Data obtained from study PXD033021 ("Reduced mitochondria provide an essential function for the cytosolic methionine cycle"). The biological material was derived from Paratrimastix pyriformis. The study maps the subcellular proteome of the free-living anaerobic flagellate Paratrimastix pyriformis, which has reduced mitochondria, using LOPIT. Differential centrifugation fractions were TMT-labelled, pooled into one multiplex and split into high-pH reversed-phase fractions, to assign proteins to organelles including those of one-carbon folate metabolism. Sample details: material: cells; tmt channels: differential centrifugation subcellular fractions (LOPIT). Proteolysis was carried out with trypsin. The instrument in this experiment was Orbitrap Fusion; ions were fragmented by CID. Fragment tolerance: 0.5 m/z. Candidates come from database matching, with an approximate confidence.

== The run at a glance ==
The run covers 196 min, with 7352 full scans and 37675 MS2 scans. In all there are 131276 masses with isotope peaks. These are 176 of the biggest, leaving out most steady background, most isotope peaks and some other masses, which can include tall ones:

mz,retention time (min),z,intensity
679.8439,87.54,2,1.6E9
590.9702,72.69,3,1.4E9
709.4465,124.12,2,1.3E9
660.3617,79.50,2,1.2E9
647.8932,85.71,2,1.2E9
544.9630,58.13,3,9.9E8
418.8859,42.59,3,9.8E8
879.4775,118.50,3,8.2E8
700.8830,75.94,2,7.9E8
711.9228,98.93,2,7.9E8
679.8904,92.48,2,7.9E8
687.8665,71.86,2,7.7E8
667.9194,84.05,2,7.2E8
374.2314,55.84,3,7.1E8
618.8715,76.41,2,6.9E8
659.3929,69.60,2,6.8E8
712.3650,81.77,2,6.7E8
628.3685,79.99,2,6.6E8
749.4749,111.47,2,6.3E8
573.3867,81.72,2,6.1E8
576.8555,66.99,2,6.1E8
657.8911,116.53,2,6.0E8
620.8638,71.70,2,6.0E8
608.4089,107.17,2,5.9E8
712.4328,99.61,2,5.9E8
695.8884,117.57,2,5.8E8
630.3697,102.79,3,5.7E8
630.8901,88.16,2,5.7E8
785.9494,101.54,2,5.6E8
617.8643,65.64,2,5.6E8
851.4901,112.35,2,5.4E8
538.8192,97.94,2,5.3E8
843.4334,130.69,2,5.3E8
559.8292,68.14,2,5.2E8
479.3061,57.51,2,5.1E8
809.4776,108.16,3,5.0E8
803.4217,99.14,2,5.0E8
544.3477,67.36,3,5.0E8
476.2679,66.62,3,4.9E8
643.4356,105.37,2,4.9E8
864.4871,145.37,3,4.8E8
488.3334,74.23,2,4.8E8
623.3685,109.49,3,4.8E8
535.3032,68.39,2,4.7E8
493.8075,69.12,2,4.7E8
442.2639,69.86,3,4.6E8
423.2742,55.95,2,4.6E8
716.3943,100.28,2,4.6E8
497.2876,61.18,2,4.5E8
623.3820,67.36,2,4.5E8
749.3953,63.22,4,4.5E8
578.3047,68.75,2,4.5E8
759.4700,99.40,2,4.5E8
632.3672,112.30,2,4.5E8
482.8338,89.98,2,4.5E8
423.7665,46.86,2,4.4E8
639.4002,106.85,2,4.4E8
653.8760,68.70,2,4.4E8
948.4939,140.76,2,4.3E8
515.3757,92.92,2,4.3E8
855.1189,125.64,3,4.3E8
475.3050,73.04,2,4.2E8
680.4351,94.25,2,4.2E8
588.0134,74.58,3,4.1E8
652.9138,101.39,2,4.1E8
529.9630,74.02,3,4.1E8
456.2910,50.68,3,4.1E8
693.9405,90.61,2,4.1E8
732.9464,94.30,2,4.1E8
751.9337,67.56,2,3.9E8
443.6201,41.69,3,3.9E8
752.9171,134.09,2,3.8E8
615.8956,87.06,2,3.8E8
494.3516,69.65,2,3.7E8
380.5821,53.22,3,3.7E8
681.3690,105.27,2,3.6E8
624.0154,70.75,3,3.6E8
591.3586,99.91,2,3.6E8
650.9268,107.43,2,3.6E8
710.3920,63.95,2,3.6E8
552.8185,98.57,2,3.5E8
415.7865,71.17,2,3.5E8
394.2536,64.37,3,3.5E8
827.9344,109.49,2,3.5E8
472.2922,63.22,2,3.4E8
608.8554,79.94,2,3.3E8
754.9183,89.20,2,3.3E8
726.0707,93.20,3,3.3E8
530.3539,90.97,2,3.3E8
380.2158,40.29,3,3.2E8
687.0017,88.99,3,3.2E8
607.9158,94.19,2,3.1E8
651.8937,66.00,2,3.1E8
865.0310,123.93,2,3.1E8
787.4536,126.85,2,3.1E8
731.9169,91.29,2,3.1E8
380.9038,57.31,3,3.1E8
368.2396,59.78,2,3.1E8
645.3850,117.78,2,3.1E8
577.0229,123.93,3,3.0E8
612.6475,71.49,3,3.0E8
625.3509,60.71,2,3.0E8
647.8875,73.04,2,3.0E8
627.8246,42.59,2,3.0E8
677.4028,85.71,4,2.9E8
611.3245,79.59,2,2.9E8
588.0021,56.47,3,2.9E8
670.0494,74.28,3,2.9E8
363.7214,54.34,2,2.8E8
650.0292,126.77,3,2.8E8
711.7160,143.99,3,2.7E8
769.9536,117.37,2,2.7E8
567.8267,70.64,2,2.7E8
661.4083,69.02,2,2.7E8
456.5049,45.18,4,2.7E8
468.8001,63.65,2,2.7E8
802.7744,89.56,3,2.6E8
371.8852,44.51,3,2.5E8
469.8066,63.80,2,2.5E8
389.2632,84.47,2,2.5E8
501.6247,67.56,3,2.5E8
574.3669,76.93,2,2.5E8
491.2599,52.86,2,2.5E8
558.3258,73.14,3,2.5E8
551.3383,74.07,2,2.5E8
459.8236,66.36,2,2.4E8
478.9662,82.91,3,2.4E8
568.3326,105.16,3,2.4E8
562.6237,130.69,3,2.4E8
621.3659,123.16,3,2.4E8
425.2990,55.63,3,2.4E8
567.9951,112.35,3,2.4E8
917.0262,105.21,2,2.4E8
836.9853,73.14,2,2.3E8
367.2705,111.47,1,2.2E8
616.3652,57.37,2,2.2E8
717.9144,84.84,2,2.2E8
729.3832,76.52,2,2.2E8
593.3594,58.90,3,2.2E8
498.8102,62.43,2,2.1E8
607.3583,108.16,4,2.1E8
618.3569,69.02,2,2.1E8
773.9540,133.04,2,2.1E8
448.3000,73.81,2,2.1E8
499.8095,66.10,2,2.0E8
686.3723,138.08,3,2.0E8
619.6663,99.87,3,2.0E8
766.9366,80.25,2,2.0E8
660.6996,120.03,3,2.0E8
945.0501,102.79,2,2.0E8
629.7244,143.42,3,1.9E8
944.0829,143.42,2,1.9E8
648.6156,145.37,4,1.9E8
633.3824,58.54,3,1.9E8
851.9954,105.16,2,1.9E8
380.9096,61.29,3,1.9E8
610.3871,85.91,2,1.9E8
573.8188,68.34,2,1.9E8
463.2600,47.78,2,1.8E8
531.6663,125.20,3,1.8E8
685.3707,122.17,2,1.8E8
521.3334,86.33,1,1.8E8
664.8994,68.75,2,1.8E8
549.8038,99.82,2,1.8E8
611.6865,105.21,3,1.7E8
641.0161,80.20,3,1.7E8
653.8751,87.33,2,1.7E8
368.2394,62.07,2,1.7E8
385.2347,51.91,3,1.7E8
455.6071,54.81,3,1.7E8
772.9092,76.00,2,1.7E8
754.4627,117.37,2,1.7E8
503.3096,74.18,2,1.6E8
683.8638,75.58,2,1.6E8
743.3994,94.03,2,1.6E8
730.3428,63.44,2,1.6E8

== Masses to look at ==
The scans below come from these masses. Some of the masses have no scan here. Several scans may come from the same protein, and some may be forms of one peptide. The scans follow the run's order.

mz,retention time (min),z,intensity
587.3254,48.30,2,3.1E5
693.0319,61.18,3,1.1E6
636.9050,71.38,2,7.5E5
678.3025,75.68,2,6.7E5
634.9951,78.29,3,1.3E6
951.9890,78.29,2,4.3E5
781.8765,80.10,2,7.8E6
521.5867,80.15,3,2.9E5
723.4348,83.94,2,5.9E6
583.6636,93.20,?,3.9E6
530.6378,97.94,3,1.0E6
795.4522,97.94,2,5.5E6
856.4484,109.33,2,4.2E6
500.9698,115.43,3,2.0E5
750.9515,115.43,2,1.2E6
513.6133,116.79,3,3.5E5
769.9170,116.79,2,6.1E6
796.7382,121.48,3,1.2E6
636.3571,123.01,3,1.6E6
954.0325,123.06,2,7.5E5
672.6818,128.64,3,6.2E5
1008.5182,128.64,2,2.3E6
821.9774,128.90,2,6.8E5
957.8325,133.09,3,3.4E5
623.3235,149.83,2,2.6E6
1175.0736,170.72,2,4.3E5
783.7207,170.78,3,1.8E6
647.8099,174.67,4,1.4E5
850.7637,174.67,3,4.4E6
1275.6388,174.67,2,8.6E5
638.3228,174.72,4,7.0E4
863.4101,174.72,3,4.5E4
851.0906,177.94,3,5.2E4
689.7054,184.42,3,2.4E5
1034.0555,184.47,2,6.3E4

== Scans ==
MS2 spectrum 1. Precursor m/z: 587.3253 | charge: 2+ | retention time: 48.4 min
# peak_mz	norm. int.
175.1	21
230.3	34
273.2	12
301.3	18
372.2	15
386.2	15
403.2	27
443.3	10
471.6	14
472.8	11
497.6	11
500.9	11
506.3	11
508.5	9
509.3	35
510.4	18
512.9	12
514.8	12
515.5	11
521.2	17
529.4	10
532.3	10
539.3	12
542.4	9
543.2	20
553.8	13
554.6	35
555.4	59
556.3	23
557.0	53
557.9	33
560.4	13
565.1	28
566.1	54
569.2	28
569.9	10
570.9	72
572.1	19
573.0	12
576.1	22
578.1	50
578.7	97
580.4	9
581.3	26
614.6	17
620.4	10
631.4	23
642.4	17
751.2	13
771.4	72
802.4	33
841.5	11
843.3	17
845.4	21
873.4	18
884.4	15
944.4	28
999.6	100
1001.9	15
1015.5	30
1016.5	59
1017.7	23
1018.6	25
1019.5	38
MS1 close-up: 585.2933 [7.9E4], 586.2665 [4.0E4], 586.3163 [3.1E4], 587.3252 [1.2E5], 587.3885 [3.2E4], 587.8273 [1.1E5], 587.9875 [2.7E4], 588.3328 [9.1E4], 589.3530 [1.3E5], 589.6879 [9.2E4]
Proposed sequence: (tmt)-AAAQAELDR 99%
Protein: Myosin-2 heavy chain (PAPYR_185, A0ABQ8UV24)
Fragment ions: 175.1 is y1; 273.2 is a1; 301.3 is b1; 372.2 is b2; 386.2 is y3-NH3; 403.2 is y3; 443.3 is b3; 532.3 is y4; 578.7 is precursor-H2O^2+; 642.4 is b5; 771.4 is b6; 802.4 is y7; 873.4 is y8; 884.4 is b7; 999.6 is b8

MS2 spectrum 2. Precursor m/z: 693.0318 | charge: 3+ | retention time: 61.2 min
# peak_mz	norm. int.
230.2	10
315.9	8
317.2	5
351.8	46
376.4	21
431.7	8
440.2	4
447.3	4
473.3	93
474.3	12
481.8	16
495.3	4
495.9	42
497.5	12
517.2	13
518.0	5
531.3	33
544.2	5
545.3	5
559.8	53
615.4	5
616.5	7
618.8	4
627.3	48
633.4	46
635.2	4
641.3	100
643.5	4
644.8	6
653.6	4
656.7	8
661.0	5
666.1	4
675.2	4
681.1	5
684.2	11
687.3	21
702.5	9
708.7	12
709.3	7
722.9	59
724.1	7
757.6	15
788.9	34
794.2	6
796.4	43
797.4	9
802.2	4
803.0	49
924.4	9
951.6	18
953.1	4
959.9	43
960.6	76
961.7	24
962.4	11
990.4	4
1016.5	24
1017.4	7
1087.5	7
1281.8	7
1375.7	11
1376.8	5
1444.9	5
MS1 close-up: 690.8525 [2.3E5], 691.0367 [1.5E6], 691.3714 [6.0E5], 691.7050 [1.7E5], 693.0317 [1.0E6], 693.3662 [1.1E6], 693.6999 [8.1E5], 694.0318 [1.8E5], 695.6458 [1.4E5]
Proposed sequence: (tmt)-K(tmt)DC(cam)QAGYYC(cam)PK(tmt) 99%
Protein: Myosin-2 heavy chain (PAPYR_185, A0ABQ8UV24)
Fragment ions: 317.2 is y3^2+; 351.8 is b2^2+; 376.4 is y1; 431.7 is b3^2+; 473.3 is y2; 474.3 is y2 M+1; 495.9 is b4^2+; 531.3 is b5^2+; 544.2 is y7^2+; 559.8 is b6^2+; 615.4 is y3-H2O; 616.5 is y3-NH3; 633.4 is y3; 641.3 is b7^2+; 687.3 is precursor-H2O^3+; 702.5 is b2; 722.9 is b8^2+; 796.4 is y4; 797.4 is y4 M+1; 803.0 is b9^2+; 990.4 is b4; 1016.5 is y6; 1017.4 is y6 M+1; 1087.5 is y7; 1281.8 is b7; 1375.7 is y9; 1376.8 is y9 M+1; 1444.9 is b8

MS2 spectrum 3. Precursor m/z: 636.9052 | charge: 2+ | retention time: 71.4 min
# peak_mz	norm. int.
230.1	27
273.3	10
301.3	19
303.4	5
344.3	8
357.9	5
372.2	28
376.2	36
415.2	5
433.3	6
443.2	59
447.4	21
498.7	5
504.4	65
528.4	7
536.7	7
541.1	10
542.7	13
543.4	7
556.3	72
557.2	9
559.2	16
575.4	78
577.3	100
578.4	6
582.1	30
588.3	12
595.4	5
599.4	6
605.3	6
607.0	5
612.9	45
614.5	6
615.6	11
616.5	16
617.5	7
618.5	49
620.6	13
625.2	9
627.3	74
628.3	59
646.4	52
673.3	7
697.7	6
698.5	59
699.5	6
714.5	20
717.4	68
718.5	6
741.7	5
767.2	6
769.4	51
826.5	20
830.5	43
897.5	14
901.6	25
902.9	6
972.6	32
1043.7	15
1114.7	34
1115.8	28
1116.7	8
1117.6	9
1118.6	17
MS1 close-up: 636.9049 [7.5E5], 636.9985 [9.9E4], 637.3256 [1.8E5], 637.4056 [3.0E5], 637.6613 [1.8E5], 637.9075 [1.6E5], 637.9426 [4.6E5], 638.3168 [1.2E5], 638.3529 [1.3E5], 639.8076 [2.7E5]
Proposed sequence: (tmt)-AAALAAAGAK(tmt) 99%
Protein: Myosin-2 heavy chain (PAPYR_185, A0ABQ8UV24)
Fragment ions: 273.3 is a1; 301.3 is b1; 344.3 is a2; 372.2 is b2; 376.2 is y1; 415.2 is a3; 443.2 is b3; 447.4 is y2; 504.4 is y3; 528.4 is a4; 556.3 is b4; 557.2 is b4 M+1; 575.4 is y4; 599.4 is a5; 627.3 is b5; 646.4 is y5; 698.5 is b6; 717.4 is y6; 718.5 is y6 M+1; 769.4 is b7; 826.5 is b8; 830.5 is y7; 897.5 is b9; 901.6 is y8; 972.6 is y9

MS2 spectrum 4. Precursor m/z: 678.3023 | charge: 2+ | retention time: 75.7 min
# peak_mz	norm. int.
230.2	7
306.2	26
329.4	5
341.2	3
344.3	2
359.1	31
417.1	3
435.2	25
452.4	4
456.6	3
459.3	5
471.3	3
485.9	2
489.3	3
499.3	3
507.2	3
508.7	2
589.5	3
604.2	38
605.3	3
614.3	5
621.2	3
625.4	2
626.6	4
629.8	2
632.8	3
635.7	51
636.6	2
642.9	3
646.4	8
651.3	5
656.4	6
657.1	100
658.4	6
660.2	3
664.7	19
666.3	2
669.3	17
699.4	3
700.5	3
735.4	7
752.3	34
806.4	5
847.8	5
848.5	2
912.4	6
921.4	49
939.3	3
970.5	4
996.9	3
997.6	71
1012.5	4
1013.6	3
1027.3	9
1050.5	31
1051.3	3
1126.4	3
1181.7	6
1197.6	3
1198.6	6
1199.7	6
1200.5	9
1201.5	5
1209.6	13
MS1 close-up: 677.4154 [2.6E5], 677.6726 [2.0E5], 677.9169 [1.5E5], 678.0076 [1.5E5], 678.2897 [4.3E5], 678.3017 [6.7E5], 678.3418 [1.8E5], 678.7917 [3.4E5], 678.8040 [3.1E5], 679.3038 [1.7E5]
Proposed sequence: (tmt)-VC(cam)DMADEMR 99%
Protein: Dynein light chain (PAPYR_5726, A0ABQ8UH05)
Fragment ions: 306.2 is y2; 329.4 is b1; 417.1 is y3-H2O; 435.2 is y3; 471.3 is b2-H2O; 489.3 is b2; 604.2 is b3; 605.3 is b3 M+1; 669.3 is precursor-H2O^2+; 752.3 is y6; 806.4 is b5; 921.4 is b6; 1027.3 is y8; 1050.5 is b7; 1051.3 is b7 M+1

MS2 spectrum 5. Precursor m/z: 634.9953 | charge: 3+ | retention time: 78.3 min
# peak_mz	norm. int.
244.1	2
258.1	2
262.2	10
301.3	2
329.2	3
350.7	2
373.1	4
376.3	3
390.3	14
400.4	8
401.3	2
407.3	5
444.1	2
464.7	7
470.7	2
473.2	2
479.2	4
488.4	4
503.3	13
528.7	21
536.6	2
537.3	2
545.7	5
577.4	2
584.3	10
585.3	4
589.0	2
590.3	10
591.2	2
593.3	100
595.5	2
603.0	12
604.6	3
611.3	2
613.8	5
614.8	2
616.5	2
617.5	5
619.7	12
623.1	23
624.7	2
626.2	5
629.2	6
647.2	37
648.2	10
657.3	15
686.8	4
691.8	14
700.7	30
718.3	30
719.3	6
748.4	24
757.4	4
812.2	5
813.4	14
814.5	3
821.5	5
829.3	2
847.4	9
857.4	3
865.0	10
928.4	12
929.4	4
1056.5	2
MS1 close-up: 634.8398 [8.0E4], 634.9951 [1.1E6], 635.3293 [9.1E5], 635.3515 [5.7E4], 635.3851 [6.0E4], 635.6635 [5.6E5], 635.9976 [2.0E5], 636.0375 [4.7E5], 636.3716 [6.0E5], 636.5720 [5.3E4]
Proposed sequence: (tmt)-AVQGDLDQEAGSLQSR 99%
Protein: Myosin-2 heavy chain (PAPYR_185, A0ABQ8UV24)
Fragment ions: 244.1 is y2-H2O; 262.2 is y2; 301.3 is b1; 390.3 is y3; 400.4 is b2; 401.3 is b2 M+1; 488.4 is y9^2+; 503.3 is y4; 528.7 is b8^2+; 545.7 is y10^2+; 584.3 is b9-H2O^2+; 590.3 is y5; 591.2 is y5 M+1; 593.3 is b9^2+; 647.2 is y6; 648.2 is y6 M+1; 657.3 is b11^2+; 691.8 is b12-H2O^2+; 700.7 is b12^2+; 718.3 is y7; 719.3 is y7 M+1; 748.4 is b13-H2O^2+; 757.4 is b13^2+; 813.4 is b6; 814.5 is b6 M+1; 821.5 is b14^2+; 847.4 is y8; 865.0 is b15^2+; 928.4 is b7; 929.4 is b7 M+1; 1056.5 is b8

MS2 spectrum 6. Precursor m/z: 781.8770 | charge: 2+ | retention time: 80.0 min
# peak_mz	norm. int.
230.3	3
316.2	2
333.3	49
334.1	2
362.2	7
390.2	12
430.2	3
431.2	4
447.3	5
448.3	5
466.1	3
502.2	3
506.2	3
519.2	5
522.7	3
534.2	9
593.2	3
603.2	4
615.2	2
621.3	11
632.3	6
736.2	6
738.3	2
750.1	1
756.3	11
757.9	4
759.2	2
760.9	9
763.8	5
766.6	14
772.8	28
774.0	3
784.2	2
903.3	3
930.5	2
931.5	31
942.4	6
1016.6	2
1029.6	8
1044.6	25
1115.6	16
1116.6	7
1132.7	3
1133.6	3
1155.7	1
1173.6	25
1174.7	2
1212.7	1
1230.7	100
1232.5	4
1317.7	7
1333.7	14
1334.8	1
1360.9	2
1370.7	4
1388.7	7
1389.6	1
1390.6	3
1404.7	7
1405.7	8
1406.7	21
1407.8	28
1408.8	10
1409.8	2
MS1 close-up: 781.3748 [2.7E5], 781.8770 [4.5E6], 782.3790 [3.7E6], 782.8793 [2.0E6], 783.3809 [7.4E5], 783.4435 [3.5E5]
Proposed sequence: (tmt)-C(cam)GSSYFLADSAR 99%
Protein: threonine--tRNA ligase (PAPYR_30, A0ABQ8UUP6)
Fragment ions: 316.2 is y3-NH3; 333.3 is y3; 362.2 is a1; 390.2 is b1; 431.2 is y4-NH3; 447.3 is b2; 448.3 is y4; 502.2 is y5-NH3; 519.2 is y5; 534.2 is b3; 603.2 is b4-H2O; 621.3 is b4; 632.3 is y6; 756.3 is a5; 772.8 is precursor-H2O^2+; 931.5 is b6; 942.4 is y8; 1016.6 is a7; 1029.6 is y9; 1044.6 is b7; 1115.6 is b8; 1155.7 is y11-H2O; 1173.6 is y11; 1174.7 is y11 M+1; 1212.7 is b9-H2O; 1230.7 is b9; 1317.7 is b10; 1370.7 is b11-H2O; 1388.7 is b11; 1389.6 is b11 M+1

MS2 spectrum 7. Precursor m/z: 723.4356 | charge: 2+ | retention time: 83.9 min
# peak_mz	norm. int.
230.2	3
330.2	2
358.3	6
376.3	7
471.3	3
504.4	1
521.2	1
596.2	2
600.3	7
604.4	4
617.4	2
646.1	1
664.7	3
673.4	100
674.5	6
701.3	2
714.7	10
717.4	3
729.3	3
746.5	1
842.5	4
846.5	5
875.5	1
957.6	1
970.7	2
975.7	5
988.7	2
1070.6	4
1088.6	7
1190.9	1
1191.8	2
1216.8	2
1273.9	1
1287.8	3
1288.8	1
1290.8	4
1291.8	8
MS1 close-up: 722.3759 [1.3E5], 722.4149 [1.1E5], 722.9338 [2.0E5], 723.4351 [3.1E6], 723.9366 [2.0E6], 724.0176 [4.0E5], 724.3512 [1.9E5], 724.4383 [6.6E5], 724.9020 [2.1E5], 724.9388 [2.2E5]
Proposed sequence: (tmt)-QLERWQK(tmt) 60%
Protein: Myosin-2 heavy chain (PAPYR_185, A0ABQ8UV24), if the peptide is right
Fragment ions: 330.2 is a1; 376.3 is y1; 471.3 is b2; 504.4 is y2; 600.3 is b3; 673.4 is y3-NH3; 674.5 is y3-NH3 M+1; 714.7 is precursor-H2O^2+; 846.5 is y4; 957.6 is y5-H2O; 975.7 is y5; 1088.6 is y6

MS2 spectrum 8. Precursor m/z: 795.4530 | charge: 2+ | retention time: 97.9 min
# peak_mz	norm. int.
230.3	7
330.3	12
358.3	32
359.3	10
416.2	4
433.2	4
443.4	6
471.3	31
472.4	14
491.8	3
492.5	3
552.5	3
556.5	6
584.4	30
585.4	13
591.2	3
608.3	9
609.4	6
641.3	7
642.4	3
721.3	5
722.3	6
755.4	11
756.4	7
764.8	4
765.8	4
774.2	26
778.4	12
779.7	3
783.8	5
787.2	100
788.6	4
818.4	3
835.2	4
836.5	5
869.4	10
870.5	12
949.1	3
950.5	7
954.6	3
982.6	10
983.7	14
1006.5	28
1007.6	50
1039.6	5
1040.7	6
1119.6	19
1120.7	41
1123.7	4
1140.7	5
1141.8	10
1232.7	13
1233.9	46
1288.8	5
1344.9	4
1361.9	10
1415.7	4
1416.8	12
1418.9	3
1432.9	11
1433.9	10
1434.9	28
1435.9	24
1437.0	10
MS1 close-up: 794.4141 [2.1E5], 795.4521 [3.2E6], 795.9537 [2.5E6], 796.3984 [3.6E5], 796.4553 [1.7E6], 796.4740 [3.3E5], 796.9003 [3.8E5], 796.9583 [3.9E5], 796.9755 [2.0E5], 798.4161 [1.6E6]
Proposed sequence: (tmt)-QLLGNNLGTFQR 99%
Protein: YbjN domain-containing protein (PAPYR_4560, A0ABQ8UL12)
Fragment ions: 330.3 is a1; 358.3 is b1; 359.3 is b1 M+1; 433.2 is y3-NH3; 443.4 is a2; 471.3 is b2; 556.5 is a3; 584.4 is b3; 585.4 is b3 M+1; 591.2 is y5-NH3; 608.3 is y5; 641.3 is b4; 642.4 is b4 M+1; 721.3 is y6; 755.4 is b5; 818.4 is y7-NH3; 869.4 is b6; 954.6 is a7; 982.6 is b7; 1006.5 is y9; 1039.6 is b8; 1119.6 is y10; 1123.7 is b9-NH3; 1140.7 is b9; 1232.7 is y11; 1415.7 is b11

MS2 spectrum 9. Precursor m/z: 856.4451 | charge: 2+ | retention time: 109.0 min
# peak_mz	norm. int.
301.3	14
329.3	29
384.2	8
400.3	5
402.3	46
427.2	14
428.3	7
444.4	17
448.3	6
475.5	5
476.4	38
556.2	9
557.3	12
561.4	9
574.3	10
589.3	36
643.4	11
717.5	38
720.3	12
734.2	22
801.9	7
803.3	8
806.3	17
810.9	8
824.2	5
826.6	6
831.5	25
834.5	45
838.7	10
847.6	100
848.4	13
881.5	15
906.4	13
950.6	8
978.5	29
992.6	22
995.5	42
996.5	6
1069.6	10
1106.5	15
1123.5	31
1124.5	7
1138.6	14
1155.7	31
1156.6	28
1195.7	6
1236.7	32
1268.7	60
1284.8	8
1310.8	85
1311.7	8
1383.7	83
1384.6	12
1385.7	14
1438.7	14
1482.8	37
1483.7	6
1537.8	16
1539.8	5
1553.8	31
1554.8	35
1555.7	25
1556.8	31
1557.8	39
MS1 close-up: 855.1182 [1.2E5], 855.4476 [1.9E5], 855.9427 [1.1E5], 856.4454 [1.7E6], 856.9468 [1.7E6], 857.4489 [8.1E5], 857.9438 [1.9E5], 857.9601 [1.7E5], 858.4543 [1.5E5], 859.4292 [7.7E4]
Proposed sequence: (tmt)-VFLQNFC(cam)GDQVR 99%
Protein: Delta-1-pyrroline-5-carboxylate dehydrogenase 12A1 (PAPYR_7217, A0ABQ8UDH5)
Fragment ions: 301.3 is a1; 329.3 is b1; 384.2 is y3-H2O; 402.3 is y3; 448.3 is a2; 476.4 is b2; 557.3 is y5-NH3; 561.4 is a3; 574.3 is y5; 589.3 is b3; 717.5 is b4; 734.2 is y6; 831.5 is b5; 847.6 is precursor-H2O^2+; 881.5 is y7; 950.6 is a6; 978.5 is b6 or y8-NH3; 995.5 is y8; 996.5 is y8 M+1; 1106.5 is y9-NH3; 1123.5 is y9; 1124.5 is y9 M+1; 1138.6 is b7; 1195.7 is b8; 1236.7 is y10; 1310.8 is b9; 1311.7 is b9 M+1; 1383.7 is y11; 1384.6 is y11 M+1; 1438.7 is b10; 1537.8 is b11

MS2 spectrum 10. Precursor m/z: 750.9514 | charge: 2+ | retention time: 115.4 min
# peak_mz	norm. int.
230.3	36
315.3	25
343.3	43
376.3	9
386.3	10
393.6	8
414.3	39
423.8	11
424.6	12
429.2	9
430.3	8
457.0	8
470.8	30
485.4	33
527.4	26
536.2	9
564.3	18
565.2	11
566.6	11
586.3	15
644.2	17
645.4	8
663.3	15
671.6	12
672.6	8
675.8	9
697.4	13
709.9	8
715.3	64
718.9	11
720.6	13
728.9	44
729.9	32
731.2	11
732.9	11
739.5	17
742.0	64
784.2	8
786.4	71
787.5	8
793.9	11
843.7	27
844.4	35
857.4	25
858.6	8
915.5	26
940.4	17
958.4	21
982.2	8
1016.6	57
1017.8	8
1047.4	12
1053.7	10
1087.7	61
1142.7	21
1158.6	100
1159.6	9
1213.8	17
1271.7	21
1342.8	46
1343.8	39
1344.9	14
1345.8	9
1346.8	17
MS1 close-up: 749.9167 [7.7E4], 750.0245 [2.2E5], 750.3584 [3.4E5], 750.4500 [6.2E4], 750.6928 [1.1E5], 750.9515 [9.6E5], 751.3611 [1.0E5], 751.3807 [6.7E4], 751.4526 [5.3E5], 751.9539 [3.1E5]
Proposed sequence: (tmt)-LAATEAATLAALR 99%
Protein: Myosin-2 heavy chain (PAPYR_185, A0ABQ8UV24)
Fragment ions: 315.3 is a1; 343.3 is b1; 386.3 is a2; 414.3 is b2; 485.4 is b3; 586.3 is b4; 644.2 is y6; 645.4 is y6 M+1; 697.4 is b5-H2O; 715.3 is y7 or b5; 742.0 is precursor-H2O^2+; 786.4 is y8 or b6; 857.4 is b7; 858.6 is b7 M+1; 915.5 is y9; 940.4 is b8-H2O; 958.4 is b8; 1016.6 is y10; 1017.8 is y10 M+1; 1053.7 is b9-H2O; 1087.7 is y11; 1142.7 is b10; 1158.6 is y12; 1159.6 is y12 M+1; 1213.8 is b11

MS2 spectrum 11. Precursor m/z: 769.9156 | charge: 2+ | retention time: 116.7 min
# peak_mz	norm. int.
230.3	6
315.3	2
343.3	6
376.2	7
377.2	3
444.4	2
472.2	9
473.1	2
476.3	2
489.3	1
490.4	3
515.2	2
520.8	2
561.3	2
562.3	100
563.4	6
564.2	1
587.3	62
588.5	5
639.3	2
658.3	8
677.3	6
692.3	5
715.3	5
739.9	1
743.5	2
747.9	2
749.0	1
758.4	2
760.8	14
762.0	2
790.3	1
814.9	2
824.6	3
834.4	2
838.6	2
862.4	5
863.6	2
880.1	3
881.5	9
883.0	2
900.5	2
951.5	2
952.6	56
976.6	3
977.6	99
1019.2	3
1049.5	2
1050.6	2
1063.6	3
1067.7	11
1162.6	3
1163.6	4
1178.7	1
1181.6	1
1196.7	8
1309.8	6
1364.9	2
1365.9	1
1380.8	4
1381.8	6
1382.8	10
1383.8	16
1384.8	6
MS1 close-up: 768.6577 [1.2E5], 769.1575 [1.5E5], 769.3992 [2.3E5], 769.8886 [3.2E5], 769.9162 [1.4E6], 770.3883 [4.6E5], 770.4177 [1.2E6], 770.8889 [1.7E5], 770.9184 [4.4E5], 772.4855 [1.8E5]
Proposed sequence: (tmt)-LEDAGFDWK(tmt) 99%
Protein: Delta-1-pyrroline-5-carboxylate dehydrogenase 12A1 (PAPYR_7217, A0ABQ8UDH5)
Fragment ions: 315.3 is a1; 343.3 is b1; 376.2 is y1; 444.4 is a2; 472.2 is b2; 473.1 is b2 M+1; 562.3 is y2; 563.4 is y2 M+1; 587.3 is b3; 658.3 is b4; 677.3 is y3; 715.3 is b5; 760.8 is precursor-H2O^2+; 862.4 is b6; 881.5 is y5; 952.6 is y6; 977.6 is b7; 1067.7 is y7; 1163.6 is b8; 1196.7 is y8

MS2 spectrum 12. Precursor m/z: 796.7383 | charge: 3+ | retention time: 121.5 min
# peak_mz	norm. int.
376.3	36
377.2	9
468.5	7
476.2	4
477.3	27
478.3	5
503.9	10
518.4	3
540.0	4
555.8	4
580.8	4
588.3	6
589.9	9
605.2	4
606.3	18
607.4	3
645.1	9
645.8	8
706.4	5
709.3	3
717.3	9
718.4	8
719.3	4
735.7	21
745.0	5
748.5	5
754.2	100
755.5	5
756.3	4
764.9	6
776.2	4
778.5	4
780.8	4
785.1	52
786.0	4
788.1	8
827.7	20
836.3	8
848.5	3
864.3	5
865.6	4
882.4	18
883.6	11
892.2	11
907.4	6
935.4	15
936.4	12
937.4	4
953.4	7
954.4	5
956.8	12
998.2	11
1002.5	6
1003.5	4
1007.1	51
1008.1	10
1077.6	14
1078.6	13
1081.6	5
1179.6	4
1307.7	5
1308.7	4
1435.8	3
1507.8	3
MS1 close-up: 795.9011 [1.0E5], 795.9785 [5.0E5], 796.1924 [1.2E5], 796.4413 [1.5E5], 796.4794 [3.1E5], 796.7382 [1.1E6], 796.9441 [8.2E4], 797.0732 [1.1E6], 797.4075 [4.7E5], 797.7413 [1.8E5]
Proposed sequence: (tmt)-DYEAQVAATEQAFEETK(tmt) 99%
Protein: Myosin-2 heavy chain (PAPYR_185, A0ABQ8UV24)
Fragment ions: 376.3 is y1; 377.2 is y1 M+1; 477.3 is y2; 478.3 is y2 M+1; 503.9 is b7^2+; 580.8 is b9-H2O^2+; 588.3 is y3-H2O; 589.9 is b9^2+; 606.3 is y3; 607.4 is y3 M+1; 709.3 is b11-H2O^2+; 717.3 is y4-H2O; 754.2 is b12^2+; 827.7 is b13^2+; 836.3 is b5; 882.4 is y5; 883.6 is y5 M+1; 892.2 is b14^2+; 935.4 is b6; 953.4 is y6; 954.4 is y6 M+1; 956.8 is b15^2+; 998.2 is b16-H2O^2+; 1007.1 is b16^2+; 1077.6 is b8; 1081.6 is y7; 1307.7 is b10; 1308.7 is b10 M+1

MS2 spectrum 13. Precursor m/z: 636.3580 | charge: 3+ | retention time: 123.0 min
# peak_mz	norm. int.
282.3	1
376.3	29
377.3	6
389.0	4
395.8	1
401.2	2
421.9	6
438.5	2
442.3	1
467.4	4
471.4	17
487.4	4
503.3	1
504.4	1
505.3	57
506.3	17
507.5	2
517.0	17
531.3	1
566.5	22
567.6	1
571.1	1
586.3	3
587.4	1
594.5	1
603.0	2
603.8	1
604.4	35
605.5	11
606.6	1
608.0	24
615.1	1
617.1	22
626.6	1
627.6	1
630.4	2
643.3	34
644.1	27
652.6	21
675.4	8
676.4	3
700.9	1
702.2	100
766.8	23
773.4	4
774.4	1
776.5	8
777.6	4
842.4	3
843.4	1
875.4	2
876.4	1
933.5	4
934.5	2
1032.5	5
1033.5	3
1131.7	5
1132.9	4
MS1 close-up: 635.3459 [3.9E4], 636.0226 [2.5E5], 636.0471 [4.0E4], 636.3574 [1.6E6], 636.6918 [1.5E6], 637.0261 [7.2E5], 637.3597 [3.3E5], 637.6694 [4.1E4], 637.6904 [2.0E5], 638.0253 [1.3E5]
Proposed sequence: (tmt)-TEALEC(cam)VVTAVEK(tmt) 99%
Protein: Dynein light chain (PAPYR_5726, A0ABQ8UH05)
Fragment ions: 376.3 is y1; 377.3 is y1 M+1; 389.0 is y5^2+; 438.5 is y6^2+; 467.4 is b6^2+; 487.4 is y2-H2O; 505.3 is y2; 506.3 is y2 M+1; 517.0 is b7^2+; 566.5 is b8^2+; 586.3 is y3-H2O; 587.4 is y3-H2O M+1; 604.4 is y3; 605.5 is y3 M+1; 608.0 is b9-H2O^2+; 617.1 is b9^2+; 643.3 is b10-H2O^2+; 652.6 is b10^2+; 675.4 is y4; 676.4 is y4 M+1; 702.2 is b11^2+; 766.8 is b12^2+; 773.4 is b5; 774.4 is b5 M+1; 776.5 is y5; 777.6 is y5 M+1; 933.5 is b6; 934.5 is b6 M+1; 1032.5 is b7; 1033.5 is b7 M+1; 1131.7 is b8

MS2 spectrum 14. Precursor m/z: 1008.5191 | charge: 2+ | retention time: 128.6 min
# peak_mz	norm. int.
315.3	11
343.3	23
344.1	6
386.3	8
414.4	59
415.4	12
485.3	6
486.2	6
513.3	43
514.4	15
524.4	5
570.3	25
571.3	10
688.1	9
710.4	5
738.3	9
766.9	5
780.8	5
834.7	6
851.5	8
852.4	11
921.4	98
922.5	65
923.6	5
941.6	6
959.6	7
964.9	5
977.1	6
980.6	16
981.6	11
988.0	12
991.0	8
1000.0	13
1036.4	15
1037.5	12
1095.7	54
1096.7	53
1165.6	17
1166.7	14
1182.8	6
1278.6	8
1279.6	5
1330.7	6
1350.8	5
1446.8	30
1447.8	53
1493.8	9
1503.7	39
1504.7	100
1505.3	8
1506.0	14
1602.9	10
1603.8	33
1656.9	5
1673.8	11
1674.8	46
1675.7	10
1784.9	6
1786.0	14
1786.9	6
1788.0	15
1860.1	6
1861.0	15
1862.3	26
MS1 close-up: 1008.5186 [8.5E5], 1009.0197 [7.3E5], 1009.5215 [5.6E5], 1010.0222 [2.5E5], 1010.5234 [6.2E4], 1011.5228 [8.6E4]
Proposed sequence: (tmt)-LAVGPALEDSFYYEGR 99%
Protein: threonine--tRNA ligase (PAPYR_30, A0ABQ8UUP6)
Fragment ions: 315.3 is a1; 343.3 is b1; 386.3 is a2; 414.4 is b2; 415.4 is b2 M+1; 485.3 is a3; 513.3 is b3; 514.4 is b3 M+1; 524.4 is y4; 570.3 is b4; 571.3 is b4 M+1; 710.4 is a6; 851.5 is b7; 921.4 is y7; 922.5 is y7 M+1; 980.6 is b8; 981.6 is b8 M+1; 1036.4 is y8; 1037.5 is y8 M+1; 1095.7 is b9; 1165.6 is y9; 1166.7 is y9 M+1; 1182.8 is b10; 1278.6 is y10; 1279.6 is y10 M+1; 1446.8 is y12; 1503.7 is y13; 1602.9 is y14; 1656.9 is y15-NH3; 1673.8 is y15; 1784.9 is b14

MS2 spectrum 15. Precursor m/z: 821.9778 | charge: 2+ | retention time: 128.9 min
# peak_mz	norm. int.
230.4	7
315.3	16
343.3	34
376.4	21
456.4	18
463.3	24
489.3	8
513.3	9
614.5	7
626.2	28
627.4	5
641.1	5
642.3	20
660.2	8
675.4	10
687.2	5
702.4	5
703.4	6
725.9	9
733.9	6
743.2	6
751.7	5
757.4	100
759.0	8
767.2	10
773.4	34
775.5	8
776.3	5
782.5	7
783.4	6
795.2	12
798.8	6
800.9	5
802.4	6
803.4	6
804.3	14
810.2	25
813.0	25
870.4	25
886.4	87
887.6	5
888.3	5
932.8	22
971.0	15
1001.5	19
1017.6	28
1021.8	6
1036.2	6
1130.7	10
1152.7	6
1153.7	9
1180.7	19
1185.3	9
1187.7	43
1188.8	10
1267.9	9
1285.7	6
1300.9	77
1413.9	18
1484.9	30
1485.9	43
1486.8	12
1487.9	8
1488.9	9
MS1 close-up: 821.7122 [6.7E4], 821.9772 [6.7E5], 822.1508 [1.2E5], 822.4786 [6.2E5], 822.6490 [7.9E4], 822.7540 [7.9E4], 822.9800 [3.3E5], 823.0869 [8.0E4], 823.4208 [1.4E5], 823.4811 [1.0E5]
Proposed sequence: (tmt)-IIGEDLFYSK(tmt) 99%
Protein: Myosin-2 heavy chain (PAPYR_185, A0ABQ8UV24)
Fragment ions: 315.3 is a1; 343.3 is b1; 376.4 is y1; 456.4 is b2; 463.3 is y2; 513.3 is b3; 614.5 is a4; 626.2 is y3; 627.4 is y3 M+1; 642.3 is b4; 757.4 is b5; 773.4 is y4; 813.0 is precursor-H2O^2+; 870.4 is b6; 886.4 is y5; 887.6 is y5 M+1; 1001.5 is y6; 1017.6 is b7; 1130.7 is y7; 1152.7 is a8; 1180.7 is b8; 1187.7 is y8; 1188.8 is y8 M+1; 1267.9 is b9; 1300.9 is y9

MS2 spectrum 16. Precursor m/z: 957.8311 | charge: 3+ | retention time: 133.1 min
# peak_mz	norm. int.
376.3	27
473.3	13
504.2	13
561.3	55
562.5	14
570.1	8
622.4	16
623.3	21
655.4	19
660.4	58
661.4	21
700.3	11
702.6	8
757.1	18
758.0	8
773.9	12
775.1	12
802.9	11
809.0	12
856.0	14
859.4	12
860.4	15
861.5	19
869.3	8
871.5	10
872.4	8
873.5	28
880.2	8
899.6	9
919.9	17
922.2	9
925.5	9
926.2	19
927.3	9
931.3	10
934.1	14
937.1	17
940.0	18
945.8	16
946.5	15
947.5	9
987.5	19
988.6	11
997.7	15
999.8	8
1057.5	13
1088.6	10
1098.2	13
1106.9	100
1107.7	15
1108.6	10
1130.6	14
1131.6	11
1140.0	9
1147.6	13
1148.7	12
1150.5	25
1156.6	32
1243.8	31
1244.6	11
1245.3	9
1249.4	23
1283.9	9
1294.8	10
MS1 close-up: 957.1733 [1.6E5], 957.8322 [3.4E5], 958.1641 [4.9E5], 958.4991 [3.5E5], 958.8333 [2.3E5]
Proposed sequence: (tmt)-LQALSDC(cam)LLC(cam)SSGSYNNVVGQK(tmt) 99%
Protein: Myosin-2 heavy chain (PAPYR_185, A0ABQ8UV24)
Fragment ions: 376.3 is y1; 504.2 is y2; 561.3 is y3; 562.5 is y3 M+1; 655.4 is b4; 660.4 is y4; 661.4 is y4 M+1; 809.0 is b13-H2O^2+; 861.5 is b14^2+; 871.5 is y14^2+; 873.5 is y6; 934.1 is b15-H2O^2+; 987.5 is y7; 988.6 is y7 M+1; 1106.9 is b18^2+; 1130.6 is b8; 1131.6 is b8 M+1; 1150.5 is y8; 1243.8 is b9; 1294.8 is y10

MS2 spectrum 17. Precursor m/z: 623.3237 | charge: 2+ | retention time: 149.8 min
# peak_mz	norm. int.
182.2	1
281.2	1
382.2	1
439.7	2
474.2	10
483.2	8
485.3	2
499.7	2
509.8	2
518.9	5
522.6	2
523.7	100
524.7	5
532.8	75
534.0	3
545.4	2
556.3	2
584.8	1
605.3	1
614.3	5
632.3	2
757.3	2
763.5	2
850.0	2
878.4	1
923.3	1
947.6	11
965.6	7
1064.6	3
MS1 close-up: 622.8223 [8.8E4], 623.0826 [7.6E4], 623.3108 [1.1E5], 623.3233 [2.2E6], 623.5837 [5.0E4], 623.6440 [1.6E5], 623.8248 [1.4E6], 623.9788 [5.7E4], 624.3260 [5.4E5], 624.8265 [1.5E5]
Proposed sequence: (tmt)-ALAFMDSVY 90%
Protein: threonine--tRNA ligase (PAPYR_30, A0ABQ8UUP6)
Fragment ions: 281.2 is y2; 483.2 is y4; 632.3 is b4; 763.5 is b5; 947.6 is b7-H2O; 965.6 is b7; 1064.6 is b8

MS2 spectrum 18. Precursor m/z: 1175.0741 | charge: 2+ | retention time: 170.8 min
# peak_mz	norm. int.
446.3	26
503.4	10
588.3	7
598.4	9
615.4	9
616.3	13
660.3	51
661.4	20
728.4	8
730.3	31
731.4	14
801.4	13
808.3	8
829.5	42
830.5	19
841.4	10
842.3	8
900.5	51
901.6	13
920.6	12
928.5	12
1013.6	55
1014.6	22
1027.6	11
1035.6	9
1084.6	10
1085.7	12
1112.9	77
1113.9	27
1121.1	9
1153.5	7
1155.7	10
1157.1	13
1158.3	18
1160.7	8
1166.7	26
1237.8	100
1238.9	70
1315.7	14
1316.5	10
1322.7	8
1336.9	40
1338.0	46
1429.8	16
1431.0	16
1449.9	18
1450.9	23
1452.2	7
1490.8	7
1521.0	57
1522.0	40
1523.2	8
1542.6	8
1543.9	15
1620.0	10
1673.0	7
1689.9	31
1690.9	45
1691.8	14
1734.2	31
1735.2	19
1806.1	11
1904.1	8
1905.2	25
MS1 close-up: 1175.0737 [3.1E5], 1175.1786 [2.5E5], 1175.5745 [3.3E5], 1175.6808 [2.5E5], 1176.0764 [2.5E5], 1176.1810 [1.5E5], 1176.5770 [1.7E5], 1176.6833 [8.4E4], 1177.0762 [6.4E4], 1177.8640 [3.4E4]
Proposed sequence: (tmt)-TDVDFLNC(cam)AGSVFSEFVGR 90%
Protein: Delta-1-pyrroline-5-carboxylate dehydrogenase 12A1 (PAPYR_7217, A0ABQ8UDH5)
Fragment ions: 446.3 is b2; 660.3 is b4; 661.4 is b4 M+1; 841.4 is y7; 920.6 is b6; 1027.6 is y9; 1084.6 is y10; 1155.7 is y11; 1315.7 is y12; 1316.5 is y12 M+1; 1322.7 is b10; 1429.8 is y13; 1431.0 is y13 M+1; 1490.8 is b12-H2O; 1542.6 is y14; 1673.0 is y15-NH3; 1689.9 is y15; 1904.1 is y17

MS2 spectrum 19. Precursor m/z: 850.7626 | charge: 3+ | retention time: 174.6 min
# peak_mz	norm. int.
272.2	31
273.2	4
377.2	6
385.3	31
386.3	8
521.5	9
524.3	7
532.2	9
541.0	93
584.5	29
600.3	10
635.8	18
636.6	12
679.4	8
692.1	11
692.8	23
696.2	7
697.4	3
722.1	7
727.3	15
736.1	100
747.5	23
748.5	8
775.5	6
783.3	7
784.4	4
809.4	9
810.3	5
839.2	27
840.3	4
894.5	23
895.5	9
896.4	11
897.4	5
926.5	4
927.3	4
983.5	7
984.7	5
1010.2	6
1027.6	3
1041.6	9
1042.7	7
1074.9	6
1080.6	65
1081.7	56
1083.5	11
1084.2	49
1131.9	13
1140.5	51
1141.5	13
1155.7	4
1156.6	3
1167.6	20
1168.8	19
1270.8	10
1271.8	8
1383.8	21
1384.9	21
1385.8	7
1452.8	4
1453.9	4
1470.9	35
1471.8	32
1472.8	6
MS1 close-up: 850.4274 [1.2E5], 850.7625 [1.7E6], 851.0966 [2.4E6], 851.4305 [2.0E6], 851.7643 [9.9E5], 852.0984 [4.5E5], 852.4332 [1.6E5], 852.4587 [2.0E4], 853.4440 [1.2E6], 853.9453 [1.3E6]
Proposed sequence: (tmt)-QELFFFNDLSPGSC(cam)FFLPR 99%
Protein: threonine--tRNA ligase (PAPYR_30, A0ABQ8UUP6)
Fragment ions: 272.2 is y2; 385.3 is y3; 386.3 is y3 M+1; 521.5 is b6^2+; 541.0 is y9^2+; 584.5 is y10^2+; 600.3 is b3; 679.4 is y5; 692.8 is b9^2+; 736.1 is b10^2+; 747.5 is b4; 748.5 is b4 M+1; 775.5 is b11-H2O^2+; 894.5 is b5; 895.5 is b5 M+1; 926.5 is y7; 983.5 is y8; 1010.2 is b15^2+; 1041.6 is b6; 1042.7 is b6 M+1; 1080.6 is y9; 1081.7 is y9 M+1; 1083.5 is b16^2+; 1140.5 is b17^2+; 1155.7 is b7; 1156.6 is b7 M+1; 1167.6 is y10; 1168.8 is y10 M+1; 1270.8 is b8; 1271.8 is b8 M+1; 1383.8 is b9; 1384.9 is b9 M+1; 1452.8 is b10-H2O; 1470.9 is b10; 1471.8 is b10 M+1

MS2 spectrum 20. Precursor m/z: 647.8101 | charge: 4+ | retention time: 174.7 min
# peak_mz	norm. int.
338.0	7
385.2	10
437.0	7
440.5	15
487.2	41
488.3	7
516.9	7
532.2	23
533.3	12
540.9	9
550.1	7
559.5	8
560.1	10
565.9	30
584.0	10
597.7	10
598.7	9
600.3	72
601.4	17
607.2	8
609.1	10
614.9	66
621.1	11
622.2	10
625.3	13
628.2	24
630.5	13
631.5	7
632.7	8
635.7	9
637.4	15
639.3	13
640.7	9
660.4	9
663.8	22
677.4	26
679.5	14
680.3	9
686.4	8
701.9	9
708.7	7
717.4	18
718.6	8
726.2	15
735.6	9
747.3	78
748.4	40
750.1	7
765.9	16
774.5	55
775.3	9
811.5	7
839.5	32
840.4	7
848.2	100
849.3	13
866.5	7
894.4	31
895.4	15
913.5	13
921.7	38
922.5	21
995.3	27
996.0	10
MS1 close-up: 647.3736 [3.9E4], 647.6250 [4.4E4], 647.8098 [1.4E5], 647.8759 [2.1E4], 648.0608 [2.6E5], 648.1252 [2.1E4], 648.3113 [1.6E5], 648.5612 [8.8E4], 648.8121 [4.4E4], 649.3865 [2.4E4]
Relative to scan 19, this peptide measures about 37.95 Da heavier. Shared peaks include scan 19's b3, b4, b5, y3, y5 and y9^2+.
Proposed sequence: (tmt)-QELFFFNDLSPGSC(cam)FFLPR + a calcium ion in place of two protons (+37.947 Da) (site open) 90%
Protein: threonine--tRNA ligase (PAPYR_30, A0ABQ8UUP6)
Fragment ions: 385.2 is y3; 487.2 is b2; 488.3 is b2 M+1; 532.2 is y4; 540.9 is y9^2+; 600.3 is b3; 601.4 is b3 M+1; 640.7 is y11^2+; 679.5 is y5; 717.4 is y12^2+; 747.3 is b4; 748.4 is b4 M+1; 774.5 is y13^2+; 839.5 is y6; 840.4 is y6 M+1; 848.2 is y14^2+; 894.4 is b5; 895.4 is b5 M+1; 921.7 is y15^2+; 995.3 is y16^2+

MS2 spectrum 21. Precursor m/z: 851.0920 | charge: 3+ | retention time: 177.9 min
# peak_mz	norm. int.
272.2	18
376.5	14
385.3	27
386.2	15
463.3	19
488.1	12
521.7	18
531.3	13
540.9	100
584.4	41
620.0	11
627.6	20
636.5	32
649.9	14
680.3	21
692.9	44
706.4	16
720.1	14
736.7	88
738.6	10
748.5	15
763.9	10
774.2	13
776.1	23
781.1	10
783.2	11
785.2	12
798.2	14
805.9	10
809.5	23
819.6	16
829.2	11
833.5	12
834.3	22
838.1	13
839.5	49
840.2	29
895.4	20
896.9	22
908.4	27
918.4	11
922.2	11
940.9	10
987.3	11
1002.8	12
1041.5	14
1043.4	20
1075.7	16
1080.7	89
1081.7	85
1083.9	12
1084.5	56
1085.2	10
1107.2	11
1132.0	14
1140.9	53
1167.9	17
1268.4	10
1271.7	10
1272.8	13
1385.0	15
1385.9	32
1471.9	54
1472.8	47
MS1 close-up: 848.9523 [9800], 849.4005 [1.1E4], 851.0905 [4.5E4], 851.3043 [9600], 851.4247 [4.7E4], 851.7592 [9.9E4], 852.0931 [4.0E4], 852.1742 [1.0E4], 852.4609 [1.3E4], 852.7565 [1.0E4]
Relative to scan 19, the neutral mass is about 0.99 Da heavier. The peaks in common include that scan's b9^2+, b17^2+, y2, y3, y9, y9^2+ and y10^2+.
Proposed sequence: (tmt)-Q(deam)ELFFFNDLSPGSC(cam)FFLPR 98%
Protein: threonine--tRNA ligase (PAPYR_30, A0ABQ8UUP6)
Fragment ions: 272.2 is y2; 385.3 is y3; 488.1 is b2; 540.9 is y9^2+; 584.4 is y10^2+; 636.5 is b8^2+; 692.9 is b9^2+; 736.7 is b10^2+; 748.5 is b4; 776.1 is b11-H2O^2+; 785.2 is b11^2+; 829.2 is y14^2+; 839.5 is y6; 895.4 is b5; 1080.7 is y9; 1084.5 is b16^2+; 1140.9 is b17^2+; 1271.7 is b8; 1385.0 is b9; 1471.9 is b10; 1472.8 is b10 M+1

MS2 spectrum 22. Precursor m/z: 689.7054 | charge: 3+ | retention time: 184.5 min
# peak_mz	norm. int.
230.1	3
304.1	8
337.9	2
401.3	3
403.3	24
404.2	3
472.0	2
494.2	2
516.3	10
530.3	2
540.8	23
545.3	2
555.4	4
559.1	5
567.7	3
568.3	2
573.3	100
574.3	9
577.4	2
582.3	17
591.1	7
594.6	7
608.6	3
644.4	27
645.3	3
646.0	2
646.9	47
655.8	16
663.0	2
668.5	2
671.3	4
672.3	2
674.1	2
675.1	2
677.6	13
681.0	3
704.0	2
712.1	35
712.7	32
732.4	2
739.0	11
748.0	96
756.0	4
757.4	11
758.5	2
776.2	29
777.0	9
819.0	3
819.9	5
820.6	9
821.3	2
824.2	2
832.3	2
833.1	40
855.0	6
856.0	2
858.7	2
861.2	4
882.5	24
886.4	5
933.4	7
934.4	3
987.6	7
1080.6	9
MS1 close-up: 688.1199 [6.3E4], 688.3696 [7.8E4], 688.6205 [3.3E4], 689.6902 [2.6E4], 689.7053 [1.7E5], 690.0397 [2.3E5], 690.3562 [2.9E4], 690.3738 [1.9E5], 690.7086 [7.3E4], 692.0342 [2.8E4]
Proposed sequence: (tmt)-M(ox)SLDQLFTELAGIVER 99%
Protein: threonine--tRNA ligase (PAPYR_30, A0ABQ8UUP6)
Fragment ions: 304.1 is y2; 403.3 is y3; 404.2 is y3 M+1; 516.3 is y4; 540.8 is b7^2+; 555.4 is y5-H2O; 573.3 is y5; 574.3 is y5 M+1; 582.3 is b8-H2O^2+; 644.4 is y6; 645.3 is y6 M+1; 646.9 is b9-H2O^2+; 655.8 is b9^2+; 712.1 is b10^2+; 739.0 is b11-H2O^2+; 748.0 is b11^2+; 757.4 is y7; 758.5 is y7 M+1; 776.2 is b12^2+; 833.1 is b13^2+; 882.5 is b14^2+; 886.4 is y8; 933.4 is b6; 934.4 is b6 M+1; 987.6 is y9; 1080.6 is b7

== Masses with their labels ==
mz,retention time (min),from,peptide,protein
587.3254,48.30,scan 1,(tmt)-AAAQAELDR,Myosin-2 heavy chain (A0ABQ8UV24)
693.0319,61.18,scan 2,(tmt)-K(tmt)DC(cam)QAGYYC(cam)PK(tmt),Myosin-2 heavy chain (A0ABQ8UV24)
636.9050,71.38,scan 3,(tmt)-AAALAAAGAK(tmt),Myosin-2 heavy chain (A0ABQ8UV24)
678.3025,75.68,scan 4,(tmt)-VC(cam)DMADEMR,Dynein light chain (A0ABQ8UH05)
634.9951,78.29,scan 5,(tmt)-AVQGDLDQEAGSLQSR,Myosin-2 heavy chain (A0ABQ8UV24)
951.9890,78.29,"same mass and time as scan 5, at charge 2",(tmt)-AVQGDLDQEAGSLQSR,Myosin-2 heavy chain (A0ABQ8UV24)
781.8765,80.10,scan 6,(tmt)-C(cam)GSSYFLADSAR,threonine--tRNA ligase (A0ABQ8UUP6)
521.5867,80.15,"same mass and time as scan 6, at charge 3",(tmt)-C(cam)GSSYFLADSAR,threonine--tRNA ligase (A0ABQ8UUP6)
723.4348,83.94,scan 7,(tmt)-QLERWQK(tmt) (uncertain),"Myosin-2 heavy chain (A0ABQ8UV24), if the peptide is right"
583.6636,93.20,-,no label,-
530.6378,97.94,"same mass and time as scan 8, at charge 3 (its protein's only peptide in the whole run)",(tmt)-QLLGNNLGTFQR,YbjN domain-containing protein (A0ABQ8UL12) (rests on one peptide)
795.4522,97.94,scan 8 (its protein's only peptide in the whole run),(tmt)-QLLGNNLGTFQR,YbjN domain-containing protein (A0ABQ8UL12) (rests on one peptide)
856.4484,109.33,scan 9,(tmt)-VFLQNFC(cam)GDQVR,Delta-1-pyrroline-5-carboxylate dehydrogenase 12A1 (A0ABQ8UDH5)
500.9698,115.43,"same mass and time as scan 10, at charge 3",(tmt)-LAATEAATLAALR,Myosin-2 heavy chain (A0ABQ8UV24)
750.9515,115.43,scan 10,(tmt)-LAATEAATLAALR,Myosin-2 heavy chain (A0ABQ8UV24)
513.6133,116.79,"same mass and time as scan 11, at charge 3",(tmt)-LEDAGFDWK(tmt),Delta-1-pyrroline-5-carboxylate dehydrogenase 12A1 (A0ABQ8UDH5)
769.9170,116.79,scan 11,(tmt)-LEDAGFDWK(tmt),Delta-1-pyrroline-5-carboxylate dehydrogenase 12A1 (A0ABQ8UDH5)
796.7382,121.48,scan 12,(tmt)-DYEAQVAATEQAFEETK(tmt),Myosin-2 heavy chain (A0ABQ8UV24)
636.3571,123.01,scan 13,(tmt)-TEALEC(cam)VVTAVEK(tmt),Dynein light chain (A0ABQ8UH05)
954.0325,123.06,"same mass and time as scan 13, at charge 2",(tmt)-TEALEC(cam)VVTAVEK(tmt),Dynein light chain (A0ABQ8UH05)
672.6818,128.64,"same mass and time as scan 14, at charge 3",(tmt)-LAVGPALEDSFYYEGR,threonine--tRNA ligase (A0ABQ8UUP6)
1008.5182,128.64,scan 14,(tmt)-LAVGPALEDSFYYEGR,threonine--tRNA ligase (A0ABQ8UUP6)
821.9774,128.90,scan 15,(tmt)-IIGEDLFYSK(tmt),Myosin-2 heavy chain (A0ABQ8UV24)
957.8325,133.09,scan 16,(tmt)-LQALSDC(cam)LLC(cam)SSGSYNNVVGQK(tmt),Myosin-2 heavy chain (A0ABQ8UV24)
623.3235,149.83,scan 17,(tmt)-ALAFMDSVY,threonine--tRNA ligase (A0ABQ8UUP6)
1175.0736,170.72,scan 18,(tmt)-TDVDFLNC(cam)AGSVFSEFVGR,Delta-1-pyrroline-5-carboxylate dehydrogenase 12A1 (A0ABQ8UDH5)
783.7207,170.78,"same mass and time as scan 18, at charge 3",(tmt)-TDVDFLNC(cam)AGSVFSEFVGR,Delta-1-pyrroline-5-carboxylate dehydrogenase 12A1 (A0ABQ8UDH5)
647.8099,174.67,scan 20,(tmt)-QELFFFNDLSPGSC(cam)FFLPR with a calcium ion in place of two protons (+37.947 Da) (unlocalised),threonine--tRNA ligase (A0ABQ8UUP6)
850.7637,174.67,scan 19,(tmt)-QELFFFNDLSPGSC(cam)FFLPR,threonine--tRNA ligase (A0ABQ8UUP6)
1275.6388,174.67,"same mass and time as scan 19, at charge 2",(tmt)-QELFFFNDLSPGSC(cam)FFLPR,threonine--tRNA ligase (A0ABQ8UUP6)
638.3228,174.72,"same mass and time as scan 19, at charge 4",(tmt)-QELFFFNDLSPGSC(cam)FFLPR,threonine--tRNA ligase (A0ABQ8UUP6)
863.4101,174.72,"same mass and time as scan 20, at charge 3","(tmt)-QELFFFNDLSPGSC(cam)FFLPR plus a calcium ion in place of two protons (+37.947 Da), site not determined",threonine--tRNA ligase (A0ABQ8UUP6)
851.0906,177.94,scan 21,(tmt)-Q(deam)ELFFFNDLSPGSC(cam)FFLPR,threonine--tRNA ligase (A0ABQ8UUP6)
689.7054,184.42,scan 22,(tmt)-M(ox)SLDQLFTELAGIVER,threonine--tRNA ligase (A0ABQ8UUP6)
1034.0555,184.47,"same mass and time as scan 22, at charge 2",(tmt)-M(ox)SLDQLFTELAGIVER,threonine--tRNA ligase (A0ABQ8UUP6)

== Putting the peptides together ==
- Scans 1, 2, 3, 5, 10, 12, 15 and 16: 8 peptides of Myosin-2 heavy chain (PAPYR_185, A0ABQ8UV24). These scans cover residues 1547-1557, 5318-5339, 5903-5915, 6047-6062, 6248-6256, 6391-6400, 6956-6972 and 7826-7835 of its 8148 residues. Scan 7 may belong here too.
- Scans 4 and 13: 2 peptides of Dynein light chain (PAPYR_5726, A0ABQ8UH05). These scans cover residues 37-58 of its 118 residues.
- Scans 6, 14, 17, 19, 20, 21 and 22: 5 peptides of threonine--tRNA ligase (PAPYR_30, A0ABQ8UUP6). These scans cover residues 98-113, 207-218, 257-275, 406-414 and 700-715 of its 717 residues.
- Scans 9, 11 and 18: 3 peptides of Delta-1-pyrroline-5-carboxylate dehydrogenase 12A1 (PAPYR_7217, A0ABQ8UDH5). These scans cover residues 154-165, 246-264 and 292-300 of its 547 residues.